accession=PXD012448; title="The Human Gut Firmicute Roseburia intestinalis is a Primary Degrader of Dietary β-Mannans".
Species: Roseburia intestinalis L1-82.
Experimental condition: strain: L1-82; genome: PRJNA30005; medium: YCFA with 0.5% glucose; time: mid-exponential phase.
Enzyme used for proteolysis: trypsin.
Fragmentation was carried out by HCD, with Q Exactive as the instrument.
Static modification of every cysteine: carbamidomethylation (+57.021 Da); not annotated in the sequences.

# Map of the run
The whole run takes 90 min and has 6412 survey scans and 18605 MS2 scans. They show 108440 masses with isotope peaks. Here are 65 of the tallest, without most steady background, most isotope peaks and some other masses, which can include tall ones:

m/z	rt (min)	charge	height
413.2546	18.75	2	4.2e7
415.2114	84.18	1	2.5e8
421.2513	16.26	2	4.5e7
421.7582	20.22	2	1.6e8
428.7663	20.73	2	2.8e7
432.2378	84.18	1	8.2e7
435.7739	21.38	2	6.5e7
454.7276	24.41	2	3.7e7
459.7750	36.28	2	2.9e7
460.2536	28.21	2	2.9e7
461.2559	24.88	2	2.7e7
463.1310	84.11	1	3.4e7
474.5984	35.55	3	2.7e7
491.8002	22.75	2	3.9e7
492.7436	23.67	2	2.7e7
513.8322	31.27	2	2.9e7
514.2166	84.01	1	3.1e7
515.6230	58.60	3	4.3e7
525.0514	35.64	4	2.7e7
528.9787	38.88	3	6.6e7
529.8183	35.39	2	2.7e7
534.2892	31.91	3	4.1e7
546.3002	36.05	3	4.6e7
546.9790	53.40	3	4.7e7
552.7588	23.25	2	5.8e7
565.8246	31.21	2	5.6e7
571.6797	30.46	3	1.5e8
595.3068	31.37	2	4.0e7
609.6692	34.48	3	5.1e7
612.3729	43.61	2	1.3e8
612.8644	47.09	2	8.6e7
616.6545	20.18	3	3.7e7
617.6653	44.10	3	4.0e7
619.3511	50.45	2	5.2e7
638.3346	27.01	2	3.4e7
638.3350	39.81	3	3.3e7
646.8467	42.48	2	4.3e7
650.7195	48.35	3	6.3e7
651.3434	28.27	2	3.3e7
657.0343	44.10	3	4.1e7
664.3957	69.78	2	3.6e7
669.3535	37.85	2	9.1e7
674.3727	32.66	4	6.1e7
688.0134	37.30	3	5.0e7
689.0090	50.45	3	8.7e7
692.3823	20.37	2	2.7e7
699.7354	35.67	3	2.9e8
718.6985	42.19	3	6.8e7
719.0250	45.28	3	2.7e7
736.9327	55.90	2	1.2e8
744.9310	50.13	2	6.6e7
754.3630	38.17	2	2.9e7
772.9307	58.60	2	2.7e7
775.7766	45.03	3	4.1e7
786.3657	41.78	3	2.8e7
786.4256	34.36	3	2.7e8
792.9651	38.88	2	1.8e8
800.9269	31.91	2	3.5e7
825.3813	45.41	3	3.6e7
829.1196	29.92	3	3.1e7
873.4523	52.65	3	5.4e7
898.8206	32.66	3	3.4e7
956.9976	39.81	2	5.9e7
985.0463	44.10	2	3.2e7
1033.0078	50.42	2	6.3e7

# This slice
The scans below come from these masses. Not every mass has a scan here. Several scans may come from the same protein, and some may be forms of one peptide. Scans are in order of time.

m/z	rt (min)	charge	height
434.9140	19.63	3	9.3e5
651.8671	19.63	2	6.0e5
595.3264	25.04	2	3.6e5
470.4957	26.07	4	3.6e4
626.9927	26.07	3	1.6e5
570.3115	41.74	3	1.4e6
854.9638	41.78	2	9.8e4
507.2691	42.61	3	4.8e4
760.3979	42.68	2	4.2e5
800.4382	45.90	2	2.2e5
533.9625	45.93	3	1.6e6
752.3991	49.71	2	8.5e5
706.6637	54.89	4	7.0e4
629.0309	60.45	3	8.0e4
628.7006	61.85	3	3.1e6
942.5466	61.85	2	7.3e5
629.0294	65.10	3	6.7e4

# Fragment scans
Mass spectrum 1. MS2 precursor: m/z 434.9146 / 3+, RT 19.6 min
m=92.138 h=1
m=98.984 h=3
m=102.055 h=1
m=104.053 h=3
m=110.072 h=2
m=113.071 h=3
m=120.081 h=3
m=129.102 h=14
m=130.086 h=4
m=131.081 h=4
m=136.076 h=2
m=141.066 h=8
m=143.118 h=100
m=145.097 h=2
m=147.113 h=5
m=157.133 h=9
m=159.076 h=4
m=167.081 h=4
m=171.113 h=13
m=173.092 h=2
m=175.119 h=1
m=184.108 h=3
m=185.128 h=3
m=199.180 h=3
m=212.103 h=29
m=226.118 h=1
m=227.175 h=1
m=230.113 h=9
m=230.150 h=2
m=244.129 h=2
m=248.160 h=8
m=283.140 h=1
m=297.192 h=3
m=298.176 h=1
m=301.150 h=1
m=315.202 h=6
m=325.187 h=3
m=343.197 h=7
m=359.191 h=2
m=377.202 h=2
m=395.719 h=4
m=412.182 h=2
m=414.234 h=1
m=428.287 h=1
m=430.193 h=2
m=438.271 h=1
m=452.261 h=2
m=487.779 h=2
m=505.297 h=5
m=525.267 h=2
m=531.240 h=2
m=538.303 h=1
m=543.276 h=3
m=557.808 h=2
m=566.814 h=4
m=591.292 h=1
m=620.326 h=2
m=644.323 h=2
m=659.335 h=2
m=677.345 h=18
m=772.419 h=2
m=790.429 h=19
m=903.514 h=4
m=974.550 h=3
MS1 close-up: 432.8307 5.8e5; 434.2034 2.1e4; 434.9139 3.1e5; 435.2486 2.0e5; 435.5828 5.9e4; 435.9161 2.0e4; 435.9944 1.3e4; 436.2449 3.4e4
Best match: GIGTAILGDKETK (99%)
Protein: Acetylglutamate kinase (argB, C7GEI0)
Fragment annotation: a2 = 143.118; GTA-H2O internal = 212.103; y7 = 790.429; y6 = 677.345; y1-H2O = 129.102; b2 = 171.113; GTA internal = 230.113; AI-CO internal = 157.133; y2 = 248.160; GT-H2O internal = 141.066; IGTA internal = 343.197; y4 = 505.297; y1 = 147.113; y8 = 903.514; GT internal = 159.076; GT-CO internal = 131.081; y7++ = 395.719; y1-NH3 = 130.086; y11++ = 566.814; AI internal = 185.128; y9 = 974.550; IL-CO internal = 199.180; y9++ = 487.779; GDKE internal = 430.193; TA internal = 173.092; y3-H2O = 359.191; y11-H2O++ = 557.808; y8++ = 452.261; y3 = 377.202; y6-H2O = 659.335; y7-H2O = 772.419; y5 = 620.326; TA-CO internal = 145.097; y2-H2O = 230.150; DK internal = 244.129; LGDK internal = 414.234; IL internal = 227.175; E immonium = 102.055; GDK internal = 301.150; y10++ = 538.303

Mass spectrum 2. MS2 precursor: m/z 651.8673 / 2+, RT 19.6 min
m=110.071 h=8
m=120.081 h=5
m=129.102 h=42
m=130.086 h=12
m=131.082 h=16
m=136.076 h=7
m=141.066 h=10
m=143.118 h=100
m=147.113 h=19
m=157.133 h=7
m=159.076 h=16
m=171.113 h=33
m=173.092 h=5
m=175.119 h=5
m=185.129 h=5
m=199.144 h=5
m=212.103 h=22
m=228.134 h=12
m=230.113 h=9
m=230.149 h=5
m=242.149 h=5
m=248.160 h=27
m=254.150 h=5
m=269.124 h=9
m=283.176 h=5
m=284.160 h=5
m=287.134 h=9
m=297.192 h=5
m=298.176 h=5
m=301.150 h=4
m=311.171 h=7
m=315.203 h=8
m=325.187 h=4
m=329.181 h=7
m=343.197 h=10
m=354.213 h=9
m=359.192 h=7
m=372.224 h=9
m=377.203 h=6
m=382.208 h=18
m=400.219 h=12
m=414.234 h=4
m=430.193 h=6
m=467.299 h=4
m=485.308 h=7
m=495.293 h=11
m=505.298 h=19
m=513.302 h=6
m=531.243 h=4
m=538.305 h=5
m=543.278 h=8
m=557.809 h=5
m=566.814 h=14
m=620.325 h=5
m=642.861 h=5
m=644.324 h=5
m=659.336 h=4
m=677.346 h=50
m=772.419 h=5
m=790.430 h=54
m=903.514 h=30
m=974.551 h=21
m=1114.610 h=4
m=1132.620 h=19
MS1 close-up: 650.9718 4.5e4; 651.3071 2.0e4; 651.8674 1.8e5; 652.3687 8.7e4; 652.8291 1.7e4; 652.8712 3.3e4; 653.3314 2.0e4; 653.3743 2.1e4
Same neutral mass as scan 1, in a different charge state and at about the same time. The peaks in common include that scan's y4, y5, y6, y7, y8, y9, y10++ and y11++.
Best match: GIGTAILGDKETK (99%)
Protein: Acetylglutamate kinase (argB, C7GEI0)
Fragment annotation: a2 = 143.118; y7 = 790.430; y6 = 677.346; y1-H2O = 129.102; b2 = 171.113; y8 = 903.514; y2 = 248.160; GTA-H2O internal = 212.103; y9 = 974.551; y1 = 147.113; y11 = 1132.620; y4 = 505.298; b5-H2O = 382.208; GT internal = 159.076; GT-CO internal = 131.082; y11++ = 566.814; b5 = 400.219; y1-NH3 = 130.086; b3 = 228.134; b6-H2O = 495.293; GT-H2O internal = 141.066; IGTA internal = 343.197; GTA internal = 230.113; a5 = 372.224; a6 = 485.308; b4 = 329.181; AI-CO internal = 157.133; y3-H2O = 359.192; b4-H2O = 311.171; b6 = 513.302; GDKE internal = 430.193; y3 = 377.203; y2-H2O = 230.149; AI internal = 185.129; y7-H2O = 772.419; y10++ = 538.305; precursor-H2O++ = 642.861; TA internal = 173.092; y5 = 620.325; y11-H2O++ = 557.809; y11-H2O = 1114.610; GDK internal = 301.150; LGDK internal = 414.234; y6-H2O = 659.336

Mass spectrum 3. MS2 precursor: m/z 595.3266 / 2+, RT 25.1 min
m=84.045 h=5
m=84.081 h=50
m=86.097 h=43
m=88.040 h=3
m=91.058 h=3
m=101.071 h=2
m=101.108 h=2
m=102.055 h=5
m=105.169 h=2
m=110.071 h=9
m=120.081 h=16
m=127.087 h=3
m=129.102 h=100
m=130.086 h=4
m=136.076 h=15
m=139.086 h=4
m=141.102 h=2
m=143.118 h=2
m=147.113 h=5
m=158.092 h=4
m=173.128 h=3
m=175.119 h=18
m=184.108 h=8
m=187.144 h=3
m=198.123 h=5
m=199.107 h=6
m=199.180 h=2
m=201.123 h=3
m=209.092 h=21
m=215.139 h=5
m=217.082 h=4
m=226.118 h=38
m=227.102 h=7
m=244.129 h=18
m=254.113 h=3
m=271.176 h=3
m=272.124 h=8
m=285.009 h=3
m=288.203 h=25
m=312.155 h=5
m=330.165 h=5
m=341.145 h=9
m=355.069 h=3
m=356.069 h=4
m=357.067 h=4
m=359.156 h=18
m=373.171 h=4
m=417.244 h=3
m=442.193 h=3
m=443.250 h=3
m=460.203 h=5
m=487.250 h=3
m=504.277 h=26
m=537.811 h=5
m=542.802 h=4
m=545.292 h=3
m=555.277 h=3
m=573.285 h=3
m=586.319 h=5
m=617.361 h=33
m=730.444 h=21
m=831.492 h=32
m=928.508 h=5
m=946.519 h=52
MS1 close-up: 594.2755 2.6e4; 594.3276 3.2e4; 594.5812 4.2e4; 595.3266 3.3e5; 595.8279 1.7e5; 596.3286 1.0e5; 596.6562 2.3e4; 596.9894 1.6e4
Best match: DKDTLISELR (99%)
Protein: Acetylglutamate kinase (argB, C7GEI0)
Fragment annotation: y8 = 946.519; K-NH3 immonium = 84.081; L/I immonium = 86.097; b2-H2O = 226.118; y5 = 617.361; y7 = 831.492; y4 = 504.277; y2 = 288.203; y6 = 730.444; y1 = 175.119; b2 = 244.129; b3 = 359.156; b3-H2O = 341.145; b2-NH3 = 227.102; y9++ = 537.811; b4 = 460.203; E-H2O immonium = 84.045; DTL-H2O internal = 312.155; y8-H2O = 928.508; E immonium = 102.055; precursor-H2O++ = 586.319; DTL internal = 330.165; TL internal = 215.139; y1-NH3 = 158.092; DT internal = 217.082; b4-H2O = 442.193; y2-NH3 = 271.176; b5 = 573.285; TL-CO internal = 187.144; y3 = 417.244; IS internal = 201.123; a1 = 88.040; b5-H2O = 555.277; IS-CO internal = 173.128; y4-NH3 = 487.250; DTLI internal = 443.250; a5 = 545.292; K immonium = 101.108

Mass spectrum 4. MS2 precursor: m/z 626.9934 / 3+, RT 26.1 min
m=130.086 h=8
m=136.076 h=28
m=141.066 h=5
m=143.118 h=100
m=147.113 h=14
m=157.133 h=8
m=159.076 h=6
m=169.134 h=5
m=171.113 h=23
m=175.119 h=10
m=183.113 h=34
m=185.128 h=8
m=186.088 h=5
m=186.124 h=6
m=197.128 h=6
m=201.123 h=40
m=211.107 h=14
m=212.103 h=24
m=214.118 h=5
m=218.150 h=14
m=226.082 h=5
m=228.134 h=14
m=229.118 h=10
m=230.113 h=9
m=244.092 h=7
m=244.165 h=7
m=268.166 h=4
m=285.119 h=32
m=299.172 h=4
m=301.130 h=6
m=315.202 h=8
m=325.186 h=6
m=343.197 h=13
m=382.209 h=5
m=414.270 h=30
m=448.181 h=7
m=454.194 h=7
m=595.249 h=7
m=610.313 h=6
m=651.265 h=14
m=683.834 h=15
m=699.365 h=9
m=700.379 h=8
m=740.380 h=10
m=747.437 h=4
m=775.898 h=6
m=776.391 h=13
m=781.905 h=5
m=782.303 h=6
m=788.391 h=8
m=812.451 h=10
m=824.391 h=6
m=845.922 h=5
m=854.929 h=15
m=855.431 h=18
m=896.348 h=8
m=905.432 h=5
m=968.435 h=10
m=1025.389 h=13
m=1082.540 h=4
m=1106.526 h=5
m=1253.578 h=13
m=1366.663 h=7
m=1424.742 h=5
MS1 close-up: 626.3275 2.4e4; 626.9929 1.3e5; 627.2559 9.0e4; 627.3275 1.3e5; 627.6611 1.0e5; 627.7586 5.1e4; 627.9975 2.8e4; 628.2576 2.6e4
Compared with scan 1, the neutral mass is about 576.24 Da heavier. Shared peaks include that scan's b2. Shifted by that mass, divided by the ion's charge: scan 1's y2 to 824.391 (y6 here), y6 to 1253.578 (y10 here), y7 to 1366.663 (y11 here), y7++ to 683.834 (y11++ here), y8++ to 740.380 (y12++ here).
Best match: GIGTAILGDKETKFYHE (99%)
Protein: Acetylglutamate kinase (argB, C7GEI0)
Fragment annotation: a2 = 143.118; y2 = 285.119; Y immonium = 136.076; GTA-H2O internal = 212.103; b2 = 171.113; y15++ M+1 = 855.431; y15++ = 854.929; y11++ = 683.834; b3 = 228.134; y10 = 1253.578; IGTA internal = 343.197; y12++ = 740.380; GTA internal = 230.113; y4 = 595.249; y3 = 448.181; y11 = 1366.663; y6 = 824.391; y13++ = 775.898; y15-H2O++ = 845.922; b5-H2O = 382.209

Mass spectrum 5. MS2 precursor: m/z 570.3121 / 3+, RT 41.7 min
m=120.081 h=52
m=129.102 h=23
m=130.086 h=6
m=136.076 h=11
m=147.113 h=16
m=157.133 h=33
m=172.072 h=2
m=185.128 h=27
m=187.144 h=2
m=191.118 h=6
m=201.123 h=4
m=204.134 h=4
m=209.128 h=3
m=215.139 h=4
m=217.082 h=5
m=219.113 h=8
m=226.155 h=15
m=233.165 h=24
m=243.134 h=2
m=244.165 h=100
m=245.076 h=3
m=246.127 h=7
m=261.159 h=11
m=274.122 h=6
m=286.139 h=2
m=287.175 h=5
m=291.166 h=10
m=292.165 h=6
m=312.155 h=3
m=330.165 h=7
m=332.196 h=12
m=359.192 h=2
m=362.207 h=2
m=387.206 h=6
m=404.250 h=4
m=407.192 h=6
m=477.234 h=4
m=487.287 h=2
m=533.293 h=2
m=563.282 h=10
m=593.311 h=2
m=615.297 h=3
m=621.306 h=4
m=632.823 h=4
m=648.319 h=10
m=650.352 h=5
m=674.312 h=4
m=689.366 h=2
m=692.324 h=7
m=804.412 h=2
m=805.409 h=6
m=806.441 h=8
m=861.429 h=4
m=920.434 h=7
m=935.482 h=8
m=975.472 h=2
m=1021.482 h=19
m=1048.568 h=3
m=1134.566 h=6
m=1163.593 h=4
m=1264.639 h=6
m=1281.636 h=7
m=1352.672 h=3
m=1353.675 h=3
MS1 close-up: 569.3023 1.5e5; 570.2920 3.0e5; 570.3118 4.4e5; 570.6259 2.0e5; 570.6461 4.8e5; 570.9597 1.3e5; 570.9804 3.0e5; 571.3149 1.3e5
Best match: LAFLTDIEGVYKDPK (99%)
Protein: Acetylglutamate kinase (argB, C7GEI0)
Fragment annotation: y2 = 244.165; F immonium = 120.081; a2 = 157.133; b2 = 185.128; FL-CO internal = 233.165; y1-H2O = 129.102; y1 = 147.113; y2-H2O = 226.155; b3 = 332.196; Y immonium = 136.076; FL internal = 261.159; y7 = 806.441; AF internal = 219.113; y8 = 935.482; LTD internal = 330.165; AF-CO internal = 191.118; YK internal = 292.165; y11 = 1264.639; y1-NH3 = 130.086; YKD internal = 407.192; y5 = 650.352; TD internal = 217.082; y10 = 1163.593; y11++ = 632.823; LT internal = 215.139; FLTD internal = 477.234; LTD-H2O internal = 312.155; y9 = 1048.568; y3 = 359.192; y4 = 487.287; y12++ = 689.366; FLT internal = 362.207; IE internal = 243.134; LT-CO internal = 187.144; EGV internal = 286.139
Looks chimeric with: CLLYAINGGVDEISGK (3+), giving y2 = 204.134; b2 = 274.122; y3 = 291.166; b3 = 387.206; y4 = 404.250; y5 = 533.293; b5 = 621.306; y6 = 648.319; y8 = 804.412; y9 = 861.429; y10 = 975.472

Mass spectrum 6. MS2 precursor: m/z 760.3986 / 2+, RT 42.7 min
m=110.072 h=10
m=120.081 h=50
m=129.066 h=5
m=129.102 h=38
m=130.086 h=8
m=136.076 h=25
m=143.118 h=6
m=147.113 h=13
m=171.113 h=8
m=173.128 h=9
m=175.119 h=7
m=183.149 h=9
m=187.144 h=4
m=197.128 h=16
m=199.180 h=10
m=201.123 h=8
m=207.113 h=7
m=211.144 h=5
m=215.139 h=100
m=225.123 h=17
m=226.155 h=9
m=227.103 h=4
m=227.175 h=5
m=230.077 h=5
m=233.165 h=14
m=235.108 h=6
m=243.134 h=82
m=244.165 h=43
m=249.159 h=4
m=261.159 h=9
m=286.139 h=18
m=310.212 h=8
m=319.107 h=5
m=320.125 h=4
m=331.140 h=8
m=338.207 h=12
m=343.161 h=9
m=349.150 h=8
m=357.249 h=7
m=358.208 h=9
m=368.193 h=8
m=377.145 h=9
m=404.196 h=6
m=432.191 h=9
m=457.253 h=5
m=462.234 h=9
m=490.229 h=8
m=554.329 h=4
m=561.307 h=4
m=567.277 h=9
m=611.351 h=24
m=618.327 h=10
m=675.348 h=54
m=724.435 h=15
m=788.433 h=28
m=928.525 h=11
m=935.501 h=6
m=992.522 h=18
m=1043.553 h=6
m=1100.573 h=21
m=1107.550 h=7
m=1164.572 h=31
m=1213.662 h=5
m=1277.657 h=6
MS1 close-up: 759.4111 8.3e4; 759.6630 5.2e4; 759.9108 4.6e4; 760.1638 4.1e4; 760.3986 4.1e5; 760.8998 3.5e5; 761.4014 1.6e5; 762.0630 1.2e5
Best match: ELIGDGFIGGGM[Oxidation]LPK (99%)
Protein: Acetylglutamate kinase (argB, C7GEI0)
Fragment annotation: a2 = 215.139; b2 = 243.134; y7 = 675.348; F immonium = 120.081; y2 = 244.165; y1-H2O = 129.102; y12 = 1164.572; y8 = 788.433; y7-CH4SO = 611.351; y12-CH4SO = 1100.573; IGD internal = 286.139; y10 = 992.522; b2-H2O = 225.123; y8-CH4SO = 724.435; FI-CO internal = 233.165; y1 = 147.113; b3-H2O = 338.207; y10-CH4SO = 928.525; y6 = 618.327; LI-CO internal = 199.180; LP-CO internal = 183.149; FI internal = 261.159; GDGF internal = 377.145; y2-H2O = 226.155; b6-H2O = 567.277; IGDG internal = 343.161; y1-NH3 = 130.086; IG internal = 171.113; y11 = 1107.550; y3 = 357.249; IG-CO internal = 143.118; y9 = 935.501; y13 = 1277.657; y11-CH4SO = 1043.553; GGGM[Oxidation] internal = 319.107; LI internal = 227.175; GDG internal = 230.077; y13-CH4SO = 1213.662; LP internal = 211.144; y6-CH4SO = 554.329; y5 = 561.307; DGF internal = 320.125

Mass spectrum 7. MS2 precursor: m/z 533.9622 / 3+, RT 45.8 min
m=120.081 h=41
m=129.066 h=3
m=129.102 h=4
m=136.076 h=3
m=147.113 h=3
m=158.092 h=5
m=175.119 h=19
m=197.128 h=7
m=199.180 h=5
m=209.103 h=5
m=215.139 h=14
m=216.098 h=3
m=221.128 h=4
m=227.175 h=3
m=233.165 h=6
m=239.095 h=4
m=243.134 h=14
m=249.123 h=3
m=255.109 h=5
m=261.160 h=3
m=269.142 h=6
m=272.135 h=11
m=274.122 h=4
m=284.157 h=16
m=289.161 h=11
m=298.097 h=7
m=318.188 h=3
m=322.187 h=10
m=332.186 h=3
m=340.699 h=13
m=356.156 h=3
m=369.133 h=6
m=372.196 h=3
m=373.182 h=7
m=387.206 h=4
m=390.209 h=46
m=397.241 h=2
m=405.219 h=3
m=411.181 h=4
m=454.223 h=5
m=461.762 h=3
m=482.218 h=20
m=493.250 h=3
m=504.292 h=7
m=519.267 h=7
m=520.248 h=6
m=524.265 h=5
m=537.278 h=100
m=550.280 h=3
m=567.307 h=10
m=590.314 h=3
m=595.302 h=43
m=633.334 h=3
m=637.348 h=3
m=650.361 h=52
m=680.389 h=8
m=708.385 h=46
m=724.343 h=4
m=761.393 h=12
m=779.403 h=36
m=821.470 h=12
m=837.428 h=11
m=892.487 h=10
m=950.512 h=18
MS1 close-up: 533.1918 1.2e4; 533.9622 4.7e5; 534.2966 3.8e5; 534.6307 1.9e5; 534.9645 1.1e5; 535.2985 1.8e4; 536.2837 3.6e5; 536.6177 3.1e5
Best match: IAHCLLLEIFTNR (99%)
Protein: Acetylglutamate kinase (argB, C7GEI0)
Fragment annotation: y4 = 537.278; y5 = 650.361; y3 = 390.209; b6 = 708.385; b5 = 595.302; F immonium = 120.081; y6 = 779.403; b4 = 482.218; y1 = 175.119; b8 = 950.512; LE-CO internal = 215.139; LE internal = 243.134; b7 = 821.470; y6-H2O = 761.393; y2-NH3 = 272.135; y2 = 289.161; a5 = 567.307; b3 = 322.187; y7 = 892.487; a6 = 680.389; HC internal = 298.097; y4-H2O = 519.267; y3-NH3 = 373.182; AHC internal = 369.133; y4-NH3 = 520.248; IF-CO internal = 233.165; y4++ = 269.142; a4 = 454.223; y1-NH3 = 158.092; LL-CO internal = 199.180; AH internal = 209.103; HCLL internal = 524.265; CLL internal = 387.206; HCL internal = 411.181; CL internal = 274.122; FT-CO internal = 221.128; FT internal = 249.123; LL internal = 227.175; TN internal = 216.098; IF internal = 261.160; y3-H2O = 372.196; y5-NH3 = 633.334

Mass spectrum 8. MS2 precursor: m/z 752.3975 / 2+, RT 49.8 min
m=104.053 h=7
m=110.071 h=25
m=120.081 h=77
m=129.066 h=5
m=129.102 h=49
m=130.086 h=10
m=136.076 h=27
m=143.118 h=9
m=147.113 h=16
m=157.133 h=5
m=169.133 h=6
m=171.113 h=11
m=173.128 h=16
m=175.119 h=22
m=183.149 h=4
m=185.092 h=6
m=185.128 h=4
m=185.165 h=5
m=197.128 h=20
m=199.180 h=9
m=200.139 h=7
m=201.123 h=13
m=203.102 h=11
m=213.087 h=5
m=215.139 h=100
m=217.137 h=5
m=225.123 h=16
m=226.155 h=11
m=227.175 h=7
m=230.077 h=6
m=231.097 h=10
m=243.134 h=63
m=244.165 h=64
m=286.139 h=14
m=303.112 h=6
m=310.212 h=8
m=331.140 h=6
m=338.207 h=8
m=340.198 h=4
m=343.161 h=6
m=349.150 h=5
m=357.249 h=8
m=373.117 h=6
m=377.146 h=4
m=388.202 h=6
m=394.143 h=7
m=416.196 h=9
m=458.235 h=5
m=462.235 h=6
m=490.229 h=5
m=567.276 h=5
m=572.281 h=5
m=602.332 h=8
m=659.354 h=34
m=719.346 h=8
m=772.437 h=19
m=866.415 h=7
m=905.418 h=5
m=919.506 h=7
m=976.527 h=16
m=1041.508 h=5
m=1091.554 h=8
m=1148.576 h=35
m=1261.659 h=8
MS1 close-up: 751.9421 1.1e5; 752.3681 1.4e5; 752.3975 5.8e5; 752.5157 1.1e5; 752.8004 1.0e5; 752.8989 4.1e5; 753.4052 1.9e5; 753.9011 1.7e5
Relative to scan 6, this peptide measures about 16.00 Da lighter. The peaks in common include scan 6's b2, y1, y2 and y3. Moved by the same mass: scan 6's y6 to 602.332, y7 to 659.354, y8 to 772.437, y9 to 919.506, y10 to 976.527.
Best match: ELIGDGFIGGGMLPK (99%)
Protein: Acetylglutamate kinase (argB, C7GEI0)
Fragment annotation: a2 = 215.139; F immonium = 120.081; y2 = 244.165; b2 = 243.134; y1-H2O = 129.102; y12 = 1148.576; y7 = 659.354; y8 = 772.437; y10 = 976.527; b2-H2O = 225.123; y1 = 147.113; IGD internal = 286.139; IG internal = 171.113; y2-H2O = 226.155; y1-NH3 = 130.086; IG-CO internal = 143.118; LI-CO internal = 199.180; y3 = 357.249; y11 = 1091.554; y13 = 1261.659; b3-H2O = 338.207; y6 = 602.332; LI internal = 227.175; M immonium = 104.053; y9 = 919.506; IGDG internal = 343.161; GGGM internal = 303.112; GDG internal = 230.077; b6-H2O = 567.276; GDGF internal = 377.146

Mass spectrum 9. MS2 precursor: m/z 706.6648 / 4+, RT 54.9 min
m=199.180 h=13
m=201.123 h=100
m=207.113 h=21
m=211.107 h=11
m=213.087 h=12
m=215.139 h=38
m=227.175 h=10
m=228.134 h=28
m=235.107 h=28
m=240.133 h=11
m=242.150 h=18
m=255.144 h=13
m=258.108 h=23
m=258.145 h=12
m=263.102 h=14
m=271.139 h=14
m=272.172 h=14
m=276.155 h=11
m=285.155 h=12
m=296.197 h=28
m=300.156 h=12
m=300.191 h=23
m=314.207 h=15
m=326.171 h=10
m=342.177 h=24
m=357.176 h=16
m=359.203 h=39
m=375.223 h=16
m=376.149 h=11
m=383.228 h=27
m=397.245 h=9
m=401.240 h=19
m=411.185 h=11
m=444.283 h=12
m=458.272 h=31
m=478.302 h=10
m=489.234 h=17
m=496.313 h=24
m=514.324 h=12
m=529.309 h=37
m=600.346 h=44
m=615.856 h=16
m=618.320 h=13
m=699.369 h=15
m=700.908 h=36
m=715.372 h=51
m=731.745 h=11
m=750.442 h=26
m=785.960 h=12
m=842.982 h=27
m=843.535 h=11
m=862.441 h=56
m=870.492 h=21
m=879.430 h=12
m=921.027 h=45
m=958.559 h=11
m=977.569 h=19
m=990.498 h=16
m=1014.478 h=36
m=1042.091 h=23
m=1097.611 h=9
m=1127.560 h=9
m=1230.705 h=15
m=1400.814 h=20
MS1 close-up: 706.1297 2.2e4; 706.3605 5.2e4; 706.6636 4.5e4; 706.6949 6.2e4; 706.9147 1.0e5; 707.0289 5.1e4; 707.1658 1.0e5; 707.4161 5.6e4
Best match: SLVTLVQELGVNAVGISGKDGGLLKVEK (99%)
Protein: Acetylglutamate kinase (argB, C7GEI0)
Fragment annotation: b2 = 201.123; y19++ = 921.027; y14++ = 700.908; AVG internal = 228.134; LVT-H2O internal = 296.197; y17++ = 842.982; b4-H2O = 383.228; y15++ = 750.442; GVNA internal = 342.177; b5-H2O = 496.313; b3 = 300.191; y21++ = 1042.091; b8 = 870.492; y14 = 1400.814; y20++ = 977.569; b4 = 401.240; VQE internal = 357.176; y12++ = 615.856; y3 = 375.223; y12 = 1230.705; LVT internal = 314.207; GVN internal = 271.139; ELG internal = 300.156; y2-H2O = 258.145; VNA internal = 285.155; y16++ = 785.960; b5 = 514.324; y2 = 276.155; y9 = 958.559; y8 = 843.535; y22-NH3++ = 1097.611
Looks chimeric with: YPDLPIEGELQFDAAVSPR (3+), giving y2 = 272.172; y3 = 359.203; b3 = 376.149; y4 = 458.272; b4 = 489.234; y5 = 529.309; y6 = 600.346; b6 = 699.369; y7 = 715.372; y8 = 862.441; y9 = 990.498; b9 = 1014.478; b10 = 1127.560

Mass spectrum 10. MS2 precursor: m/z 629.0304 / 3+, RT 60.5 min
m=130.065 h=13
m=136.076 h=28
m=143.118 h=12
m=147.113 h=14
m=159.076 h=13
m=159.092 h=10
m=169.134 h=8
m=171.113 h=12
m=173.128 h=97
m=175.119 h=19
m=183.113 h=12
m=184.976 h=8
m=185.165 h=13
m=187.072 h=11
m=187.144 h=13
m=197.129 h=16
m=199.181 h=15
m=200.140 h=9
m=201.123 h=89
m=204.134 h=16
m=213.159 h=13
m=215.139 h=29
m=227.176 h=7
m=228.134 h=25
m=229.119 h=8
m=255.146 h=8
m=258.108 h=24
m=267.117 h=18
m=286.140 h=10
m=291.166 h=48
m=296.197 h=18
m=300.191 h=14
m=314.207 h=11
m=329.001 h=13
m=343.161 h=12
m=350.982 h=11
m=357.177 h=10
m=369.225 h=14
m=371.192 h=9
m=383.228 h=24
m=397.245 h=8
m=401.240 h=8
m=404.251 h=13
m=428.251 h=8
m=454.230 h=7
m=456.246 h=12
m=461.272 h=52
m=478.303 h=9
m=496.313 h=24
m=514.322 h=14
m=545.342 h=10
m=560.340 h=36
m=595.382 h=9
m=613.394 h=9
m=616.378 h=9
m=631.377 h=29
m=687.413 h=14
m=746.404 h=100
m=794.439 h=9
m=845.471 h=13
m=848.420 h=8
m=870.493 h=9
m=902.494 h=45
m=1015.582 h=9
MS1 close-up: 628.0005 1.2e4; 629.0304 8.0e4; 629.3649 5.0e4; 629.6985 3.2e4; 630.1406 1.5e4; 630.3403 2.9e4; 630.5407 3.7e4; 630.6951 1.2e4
Compared with scan 9, the neutral mass is about 938.56 Da lighter. Shared peaks include scan 9's b2, b3, b4, b5 and b8.
Best match: SLVTLVQELGVN[Deamidated]AVGISGK (99%)
Protein: Acetylglutamate kinase (argB, C7GEI0)
Fragment annotation: y8 = 746.404; a2 = 173.128; b2 = 201.123; y5 = 461.272; y3 = 291.166; y10 = 902.494; y6 = 560.340; y7 = 631.377; TL internal = 215.139; VQ internal = 228.134; b5-H2O = 496.313; b4-H2O = 383.228; QE internal = 258.108; LVT-H2O internal = 296.197; y2 = 204.134; TL-H2O internal = 197.129; b5 = 514.322; y1 = 147.113; b3 = 300.191; TL-CO internal = 187.144; N[Deamidated]A-CO internal = 159.076; LV-CO internal = 185.165; LV internal = 213.159; y9 = 845.471; y4 = 404.251; b2-H2O = 183.113; LG internal = 171.113; LG-CO internal = 143.118; GVN[Deamidated]A internal = 343.161; LVT internal = 314.207; N[Deamidated]A internal = 187.072; VN[Deamidated]A internal = 286.140; VQE internal = 357.177; b8 = 870.493; y11 = 1015.582; VQ-CO internal = 200.140; b6-H2O = 595.382; b6 = 613.394; QEL internal = 371.192; b4 = 401.240

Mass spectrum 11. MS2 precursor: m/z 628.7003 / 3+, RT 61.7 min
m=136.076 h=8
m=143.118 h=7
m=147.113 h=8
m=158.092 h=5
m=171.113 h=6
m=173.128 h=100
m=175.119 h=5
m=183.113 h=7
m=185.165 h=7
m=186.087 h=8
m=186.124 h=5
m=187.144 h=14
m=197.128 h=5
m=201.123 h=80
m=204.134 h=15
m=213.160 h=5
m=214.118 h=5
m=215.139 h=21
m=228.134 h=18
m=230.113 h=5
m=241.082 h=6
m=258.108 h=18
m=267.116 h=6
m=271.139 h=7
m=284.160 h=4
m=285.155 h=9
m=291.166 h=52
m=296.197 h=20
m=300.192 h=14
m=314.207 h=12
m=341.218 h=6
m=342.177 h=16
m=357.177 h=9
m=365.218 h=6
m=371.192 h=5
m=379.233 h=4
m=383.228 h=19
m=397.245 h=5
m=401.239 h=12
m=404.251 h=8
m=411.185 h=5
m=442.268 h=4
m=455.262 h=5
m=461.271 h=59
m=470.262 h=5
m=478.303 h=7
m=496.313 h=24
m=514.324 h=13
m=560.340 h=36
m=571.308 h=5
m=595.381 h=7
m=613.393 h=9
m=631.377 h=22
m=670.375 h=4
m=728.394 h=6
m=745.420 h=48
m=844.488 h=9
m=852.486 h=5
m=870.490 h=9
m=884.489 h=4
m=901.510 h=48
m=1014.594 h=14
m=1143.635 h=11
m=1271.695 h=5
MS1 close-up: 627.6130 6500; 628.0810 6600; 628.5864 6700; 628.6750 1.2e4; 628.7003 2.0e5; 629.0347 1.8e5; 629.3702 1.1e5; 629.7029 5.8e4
Relative to scan 10, this peptide measures about 0.99 Da lighter. Shared peaks include scan 10's b8, y1, y2, y3, y4, y5, y6 and y7. Moved by the same mass: scan 10's y8 to 745.420, y9 to 844.488, y10 to 901.510, y11 to 1014.594.
Best match: SLVTLVQELGVNAVGISGK (99%)
Protein: Acetylglutamate kinase (argB, C7GEI0)
Fragment annotation: a2 = 173.128; b2 = 201.123; y5 = 461.271; y3 = 291.166; y8 = 745.420; y10 = 901.510; y6 = 560.340; b5-H2O = 496.313; y7 = 631.377; TL internal = 215.139; LVT-H2O internal = 296.197; b4-H2O = 383.228; VQ internal = 228.134; QE internal = 258.108; GVNA internal = 342.177; y2 = 204.134; TL-CO internal = 187.144; y11 = 1014.594; b3 = 300.192; b5 = 514.324; LVT internal = 314.207; b4 = 401.239; y12 = 1143.635; y9 = 844.488; VQE internal = 357.177; VNA internal = 285.155; b6 = 613.393; b8 = 870.490; y1 = 147.113; y4 = 404.251; NA internal = 186.087; b2-H2O = 183.113; b6-H2O = 595.381; LG-CO internal = 143.118; LV-CO internal = 185.165; GVN internal = 271.139; y8-NH3 = 728.394; LVQ internal = 341.218; LG internal = 171.113; LVQE internal = 470.262; QEL internal = 371.192; y2-H2O = 186.124; TL-H2O internal = 197.128; NA-CO internal = 158.092; QE-CO internal = 230.113; y13 = 1271.695; b8-H2O = 852.486; VN internal = 214.118; LV internal = 213.160; y10-NH3 = 884.489; TLVQ internal = 442.268

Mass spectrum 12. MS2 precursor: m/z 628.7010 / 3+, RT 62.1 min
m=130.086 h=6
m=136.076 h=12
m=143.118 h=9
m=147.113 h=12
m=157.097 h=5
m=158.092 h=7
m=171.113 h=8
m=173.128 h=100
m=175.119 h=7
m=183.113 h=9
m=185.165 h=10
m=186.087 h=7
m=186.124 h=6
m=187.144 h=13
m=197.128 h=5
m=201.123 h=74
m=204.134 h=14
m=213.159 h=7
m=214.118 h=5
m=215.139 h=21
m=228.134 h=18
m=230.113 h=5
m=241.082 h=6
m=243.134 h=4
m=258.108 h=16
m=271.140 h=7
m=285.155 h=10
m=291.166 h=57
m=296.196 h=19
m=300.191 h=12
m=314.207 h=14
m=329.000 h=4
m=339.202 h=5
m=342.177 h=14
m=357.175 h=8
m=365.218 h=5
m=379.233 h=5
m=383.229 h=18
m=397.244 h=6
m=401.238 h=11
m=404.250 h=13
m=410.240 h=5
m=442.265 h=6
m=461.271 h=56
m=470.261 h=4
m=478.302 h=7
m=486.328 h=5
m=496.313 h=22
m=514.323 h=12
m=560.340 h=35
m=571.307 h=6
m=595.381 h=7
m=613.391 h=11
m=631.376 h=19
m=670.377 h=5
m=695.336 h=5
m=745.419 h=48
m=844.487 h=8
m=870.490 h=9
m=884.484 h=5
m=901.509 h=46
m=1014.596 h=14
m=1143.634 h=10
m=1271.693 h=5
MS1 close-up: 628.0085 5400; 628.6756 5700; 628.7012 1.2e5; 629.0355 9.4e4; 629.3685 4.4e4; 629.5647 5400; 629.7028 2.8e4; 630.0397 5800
Same precursor as scan 11 and at about the same time. Shared peaks include that scan's y6, y7, y8, y9, y10, y11, y12 and y13.
Best match: SLVTLVQELGVNAVGISGK (99%)
Protein: Acetylglutamate kinase (argB, C7GEI0)
Fragment annotation: a2 = 173.128; b2 = 201.123; y3 = 291.166; y5 = 461.271; y8 = 745.419; y10 = 901.509; y6 = 560.340; b5-H2O = 496.313; TL internal = 215.139; y7 = 631.376; LVT-H2O internal = 296.196; VQ internal = 228.134; b4-H2O = 383.229; QE internal = 258.108; y11 = 1014.596; GVNA internal = 342.177; LVT internal = 314.207; y2 = 204.134; TL-CO internal = 187.144; y4 = 404.250; b3 = 300.191; b5 = 514.323; y1 = 147.113; b4 = 401.238; b6 = 613.391; y12 = 1143.634; LV-CO internal = 185.165; VNA internal = 285.155; LG-CO internal = 143.118; b2-H2O = 183.113; b8 = 870.490; VQE internal = 357.175; y9 = 844.487; LG internal = 171.113; NA internal = 186.087; LV internal = 213.159; b6-H2O = 595.381; NA-CO internal = 158.092; GVN internal = 271.140; y2-H2O = 186.124; TLVQ internal = 442.265; y1-NH3 = 130.086; TL-H2O internal = 197.128; y10-NH3 = 884.484; y13 = 1271.693; GV internal = 157.097; VN internal = 214.118; a5 = 486.328; QE-CO internal = 230.113; EL internal = 243.134; LVQE internal = 470.261

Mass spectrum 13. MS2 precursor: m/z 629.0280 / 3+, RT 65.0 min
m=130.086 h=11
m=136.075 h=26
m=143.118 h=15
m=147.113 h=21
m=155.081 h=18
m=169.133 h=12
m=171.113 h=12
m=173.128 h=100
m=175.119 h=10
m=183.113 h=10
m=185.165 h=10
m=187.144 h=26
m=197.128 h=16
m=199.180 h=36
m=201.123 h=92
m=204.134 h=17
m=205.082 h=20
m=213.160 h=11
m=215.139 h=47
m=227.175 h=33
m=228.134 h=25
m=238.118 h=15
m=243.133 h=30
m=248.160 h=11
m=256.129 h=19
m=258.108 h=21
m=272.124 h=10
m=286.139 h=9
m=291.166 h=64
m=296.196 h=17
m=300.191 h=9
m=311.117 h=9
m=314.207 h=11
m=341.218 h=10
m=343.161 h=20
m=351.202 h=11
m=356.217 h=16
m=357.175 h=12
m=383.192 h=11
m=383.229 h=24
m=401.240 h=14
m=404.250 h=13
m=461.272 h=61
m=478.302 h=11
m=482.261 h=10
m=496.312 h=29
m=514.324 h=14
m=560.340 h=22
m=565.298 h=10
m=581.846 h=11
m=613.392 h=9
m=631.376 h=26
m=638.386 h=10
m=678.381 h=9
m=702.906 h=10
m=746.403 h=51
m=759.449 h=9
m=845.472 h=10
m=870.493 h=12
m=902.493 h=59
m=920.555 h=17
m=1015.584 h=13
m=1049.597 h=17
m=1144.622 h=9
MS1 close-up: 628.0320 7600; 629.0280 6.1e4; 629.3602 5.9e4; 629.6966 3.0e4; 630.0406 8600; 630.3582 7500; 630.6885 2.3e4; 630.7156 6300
Same precursor as scan 10, but 5 min later. Shared peaks include that scan's y4, y5, y6, y7, y8, y9, y10 and y11.
Best match: SLVTLVQELGVN[Deamidated]AVGISGK (99%)
Protein: Acetylglutamate kinase (argB, C7GEI0)
Fragment annotation: a2 = 173.128; b2 = 201.123; y3 = 291.166; y5 = 461.272; y10 = 902.493; y8 = 746.403; TL internal = 215.139; EL internal = 243.133; b5-H2O = 496.312; TL-CO internal = 187.144; y7 = 631.376; VQ internal = 228.134; b4-H2O = 383.229; y6 = 560.340; y1 = 147.113; QE internal = 258.108; GVN[Deamidated]A internal = 343.161; y2 = 204.134; LVT-H2O internal = 296.196; TL-H2O internal = 197.128; LG-CO internal = 143.118; b4 = 401.240; b5 = 514.324; y11 = 1015.584; y4 = 404.250; VQE internal = 357.175; LG internal = 171.113; b8 = 870.493; LV internal = 213.160; LVT internal = 314.207; y1-NH3 = 130.086; GVN[Deamidated] internal = 272.124; b2-H2O = 183.113; LVQ internal = 341.218; y9 = 845.472; LV-CO internal = 185.165; y12 = 1144.622; VN[Deamidated]A internal = 286.139; b3 = 300.191; b6 = 613.392

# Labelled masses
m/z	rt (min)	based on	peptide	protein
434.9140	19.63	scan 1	GIGTAILGDKETK	argB
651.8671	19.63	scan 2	GIGTAILGDKETK	argB
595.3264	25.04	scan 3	DKDTLISELR	argB
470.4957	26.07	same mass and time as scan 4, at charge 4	GIGTAILGDKETKFYHE	argB
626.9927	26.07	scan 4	GIGTAILGDKETKFYHE	argB
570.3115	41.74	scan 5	LAFLTDIEGVYKDPK	argB
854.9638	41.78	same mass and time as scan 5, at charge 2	LAFLTDIEGVYKDPK	argB
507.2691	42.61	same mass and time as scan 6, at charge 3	ELIGDGFIGGGM[Oxidation]LPK	argB
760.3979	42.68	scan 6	ELIGDGFIGGGM[Oxidation]LPK	argB
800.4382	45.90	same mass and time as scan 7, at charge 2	IAHCLLLEIFTNR	argB
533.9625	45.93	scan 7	IAHCLLLEIFTNR	argB
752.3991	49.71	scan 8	ELIGDGFIGGGMLPK	argB
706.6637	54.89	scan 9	SLVTLVQELGVNAVGISGKDGGLLKVEK	argB
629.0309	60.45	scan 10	SLVTLVQELGVN[Deamidated]AVGISGK	argB
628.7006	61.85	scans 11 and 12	SLVTLVQELGVNAVGISGK	argB
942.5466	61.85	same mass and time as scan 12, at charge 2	SLVTLVQELGVNAVGISGK	argB
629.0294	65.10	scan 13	SLVTLVQELGVN[Deamidated]AVGISGK	argB

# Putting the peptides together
- Scans 1, 2, 3, 4, 5, 6, 7, 8, 9, 10, 11, 12 and 13: 8 peptides of Acetylglutamate kinase (argB, C7GEI0). These scans cover residues 111-138, 204-228, 234-248 and 270-299 of its 299 residues.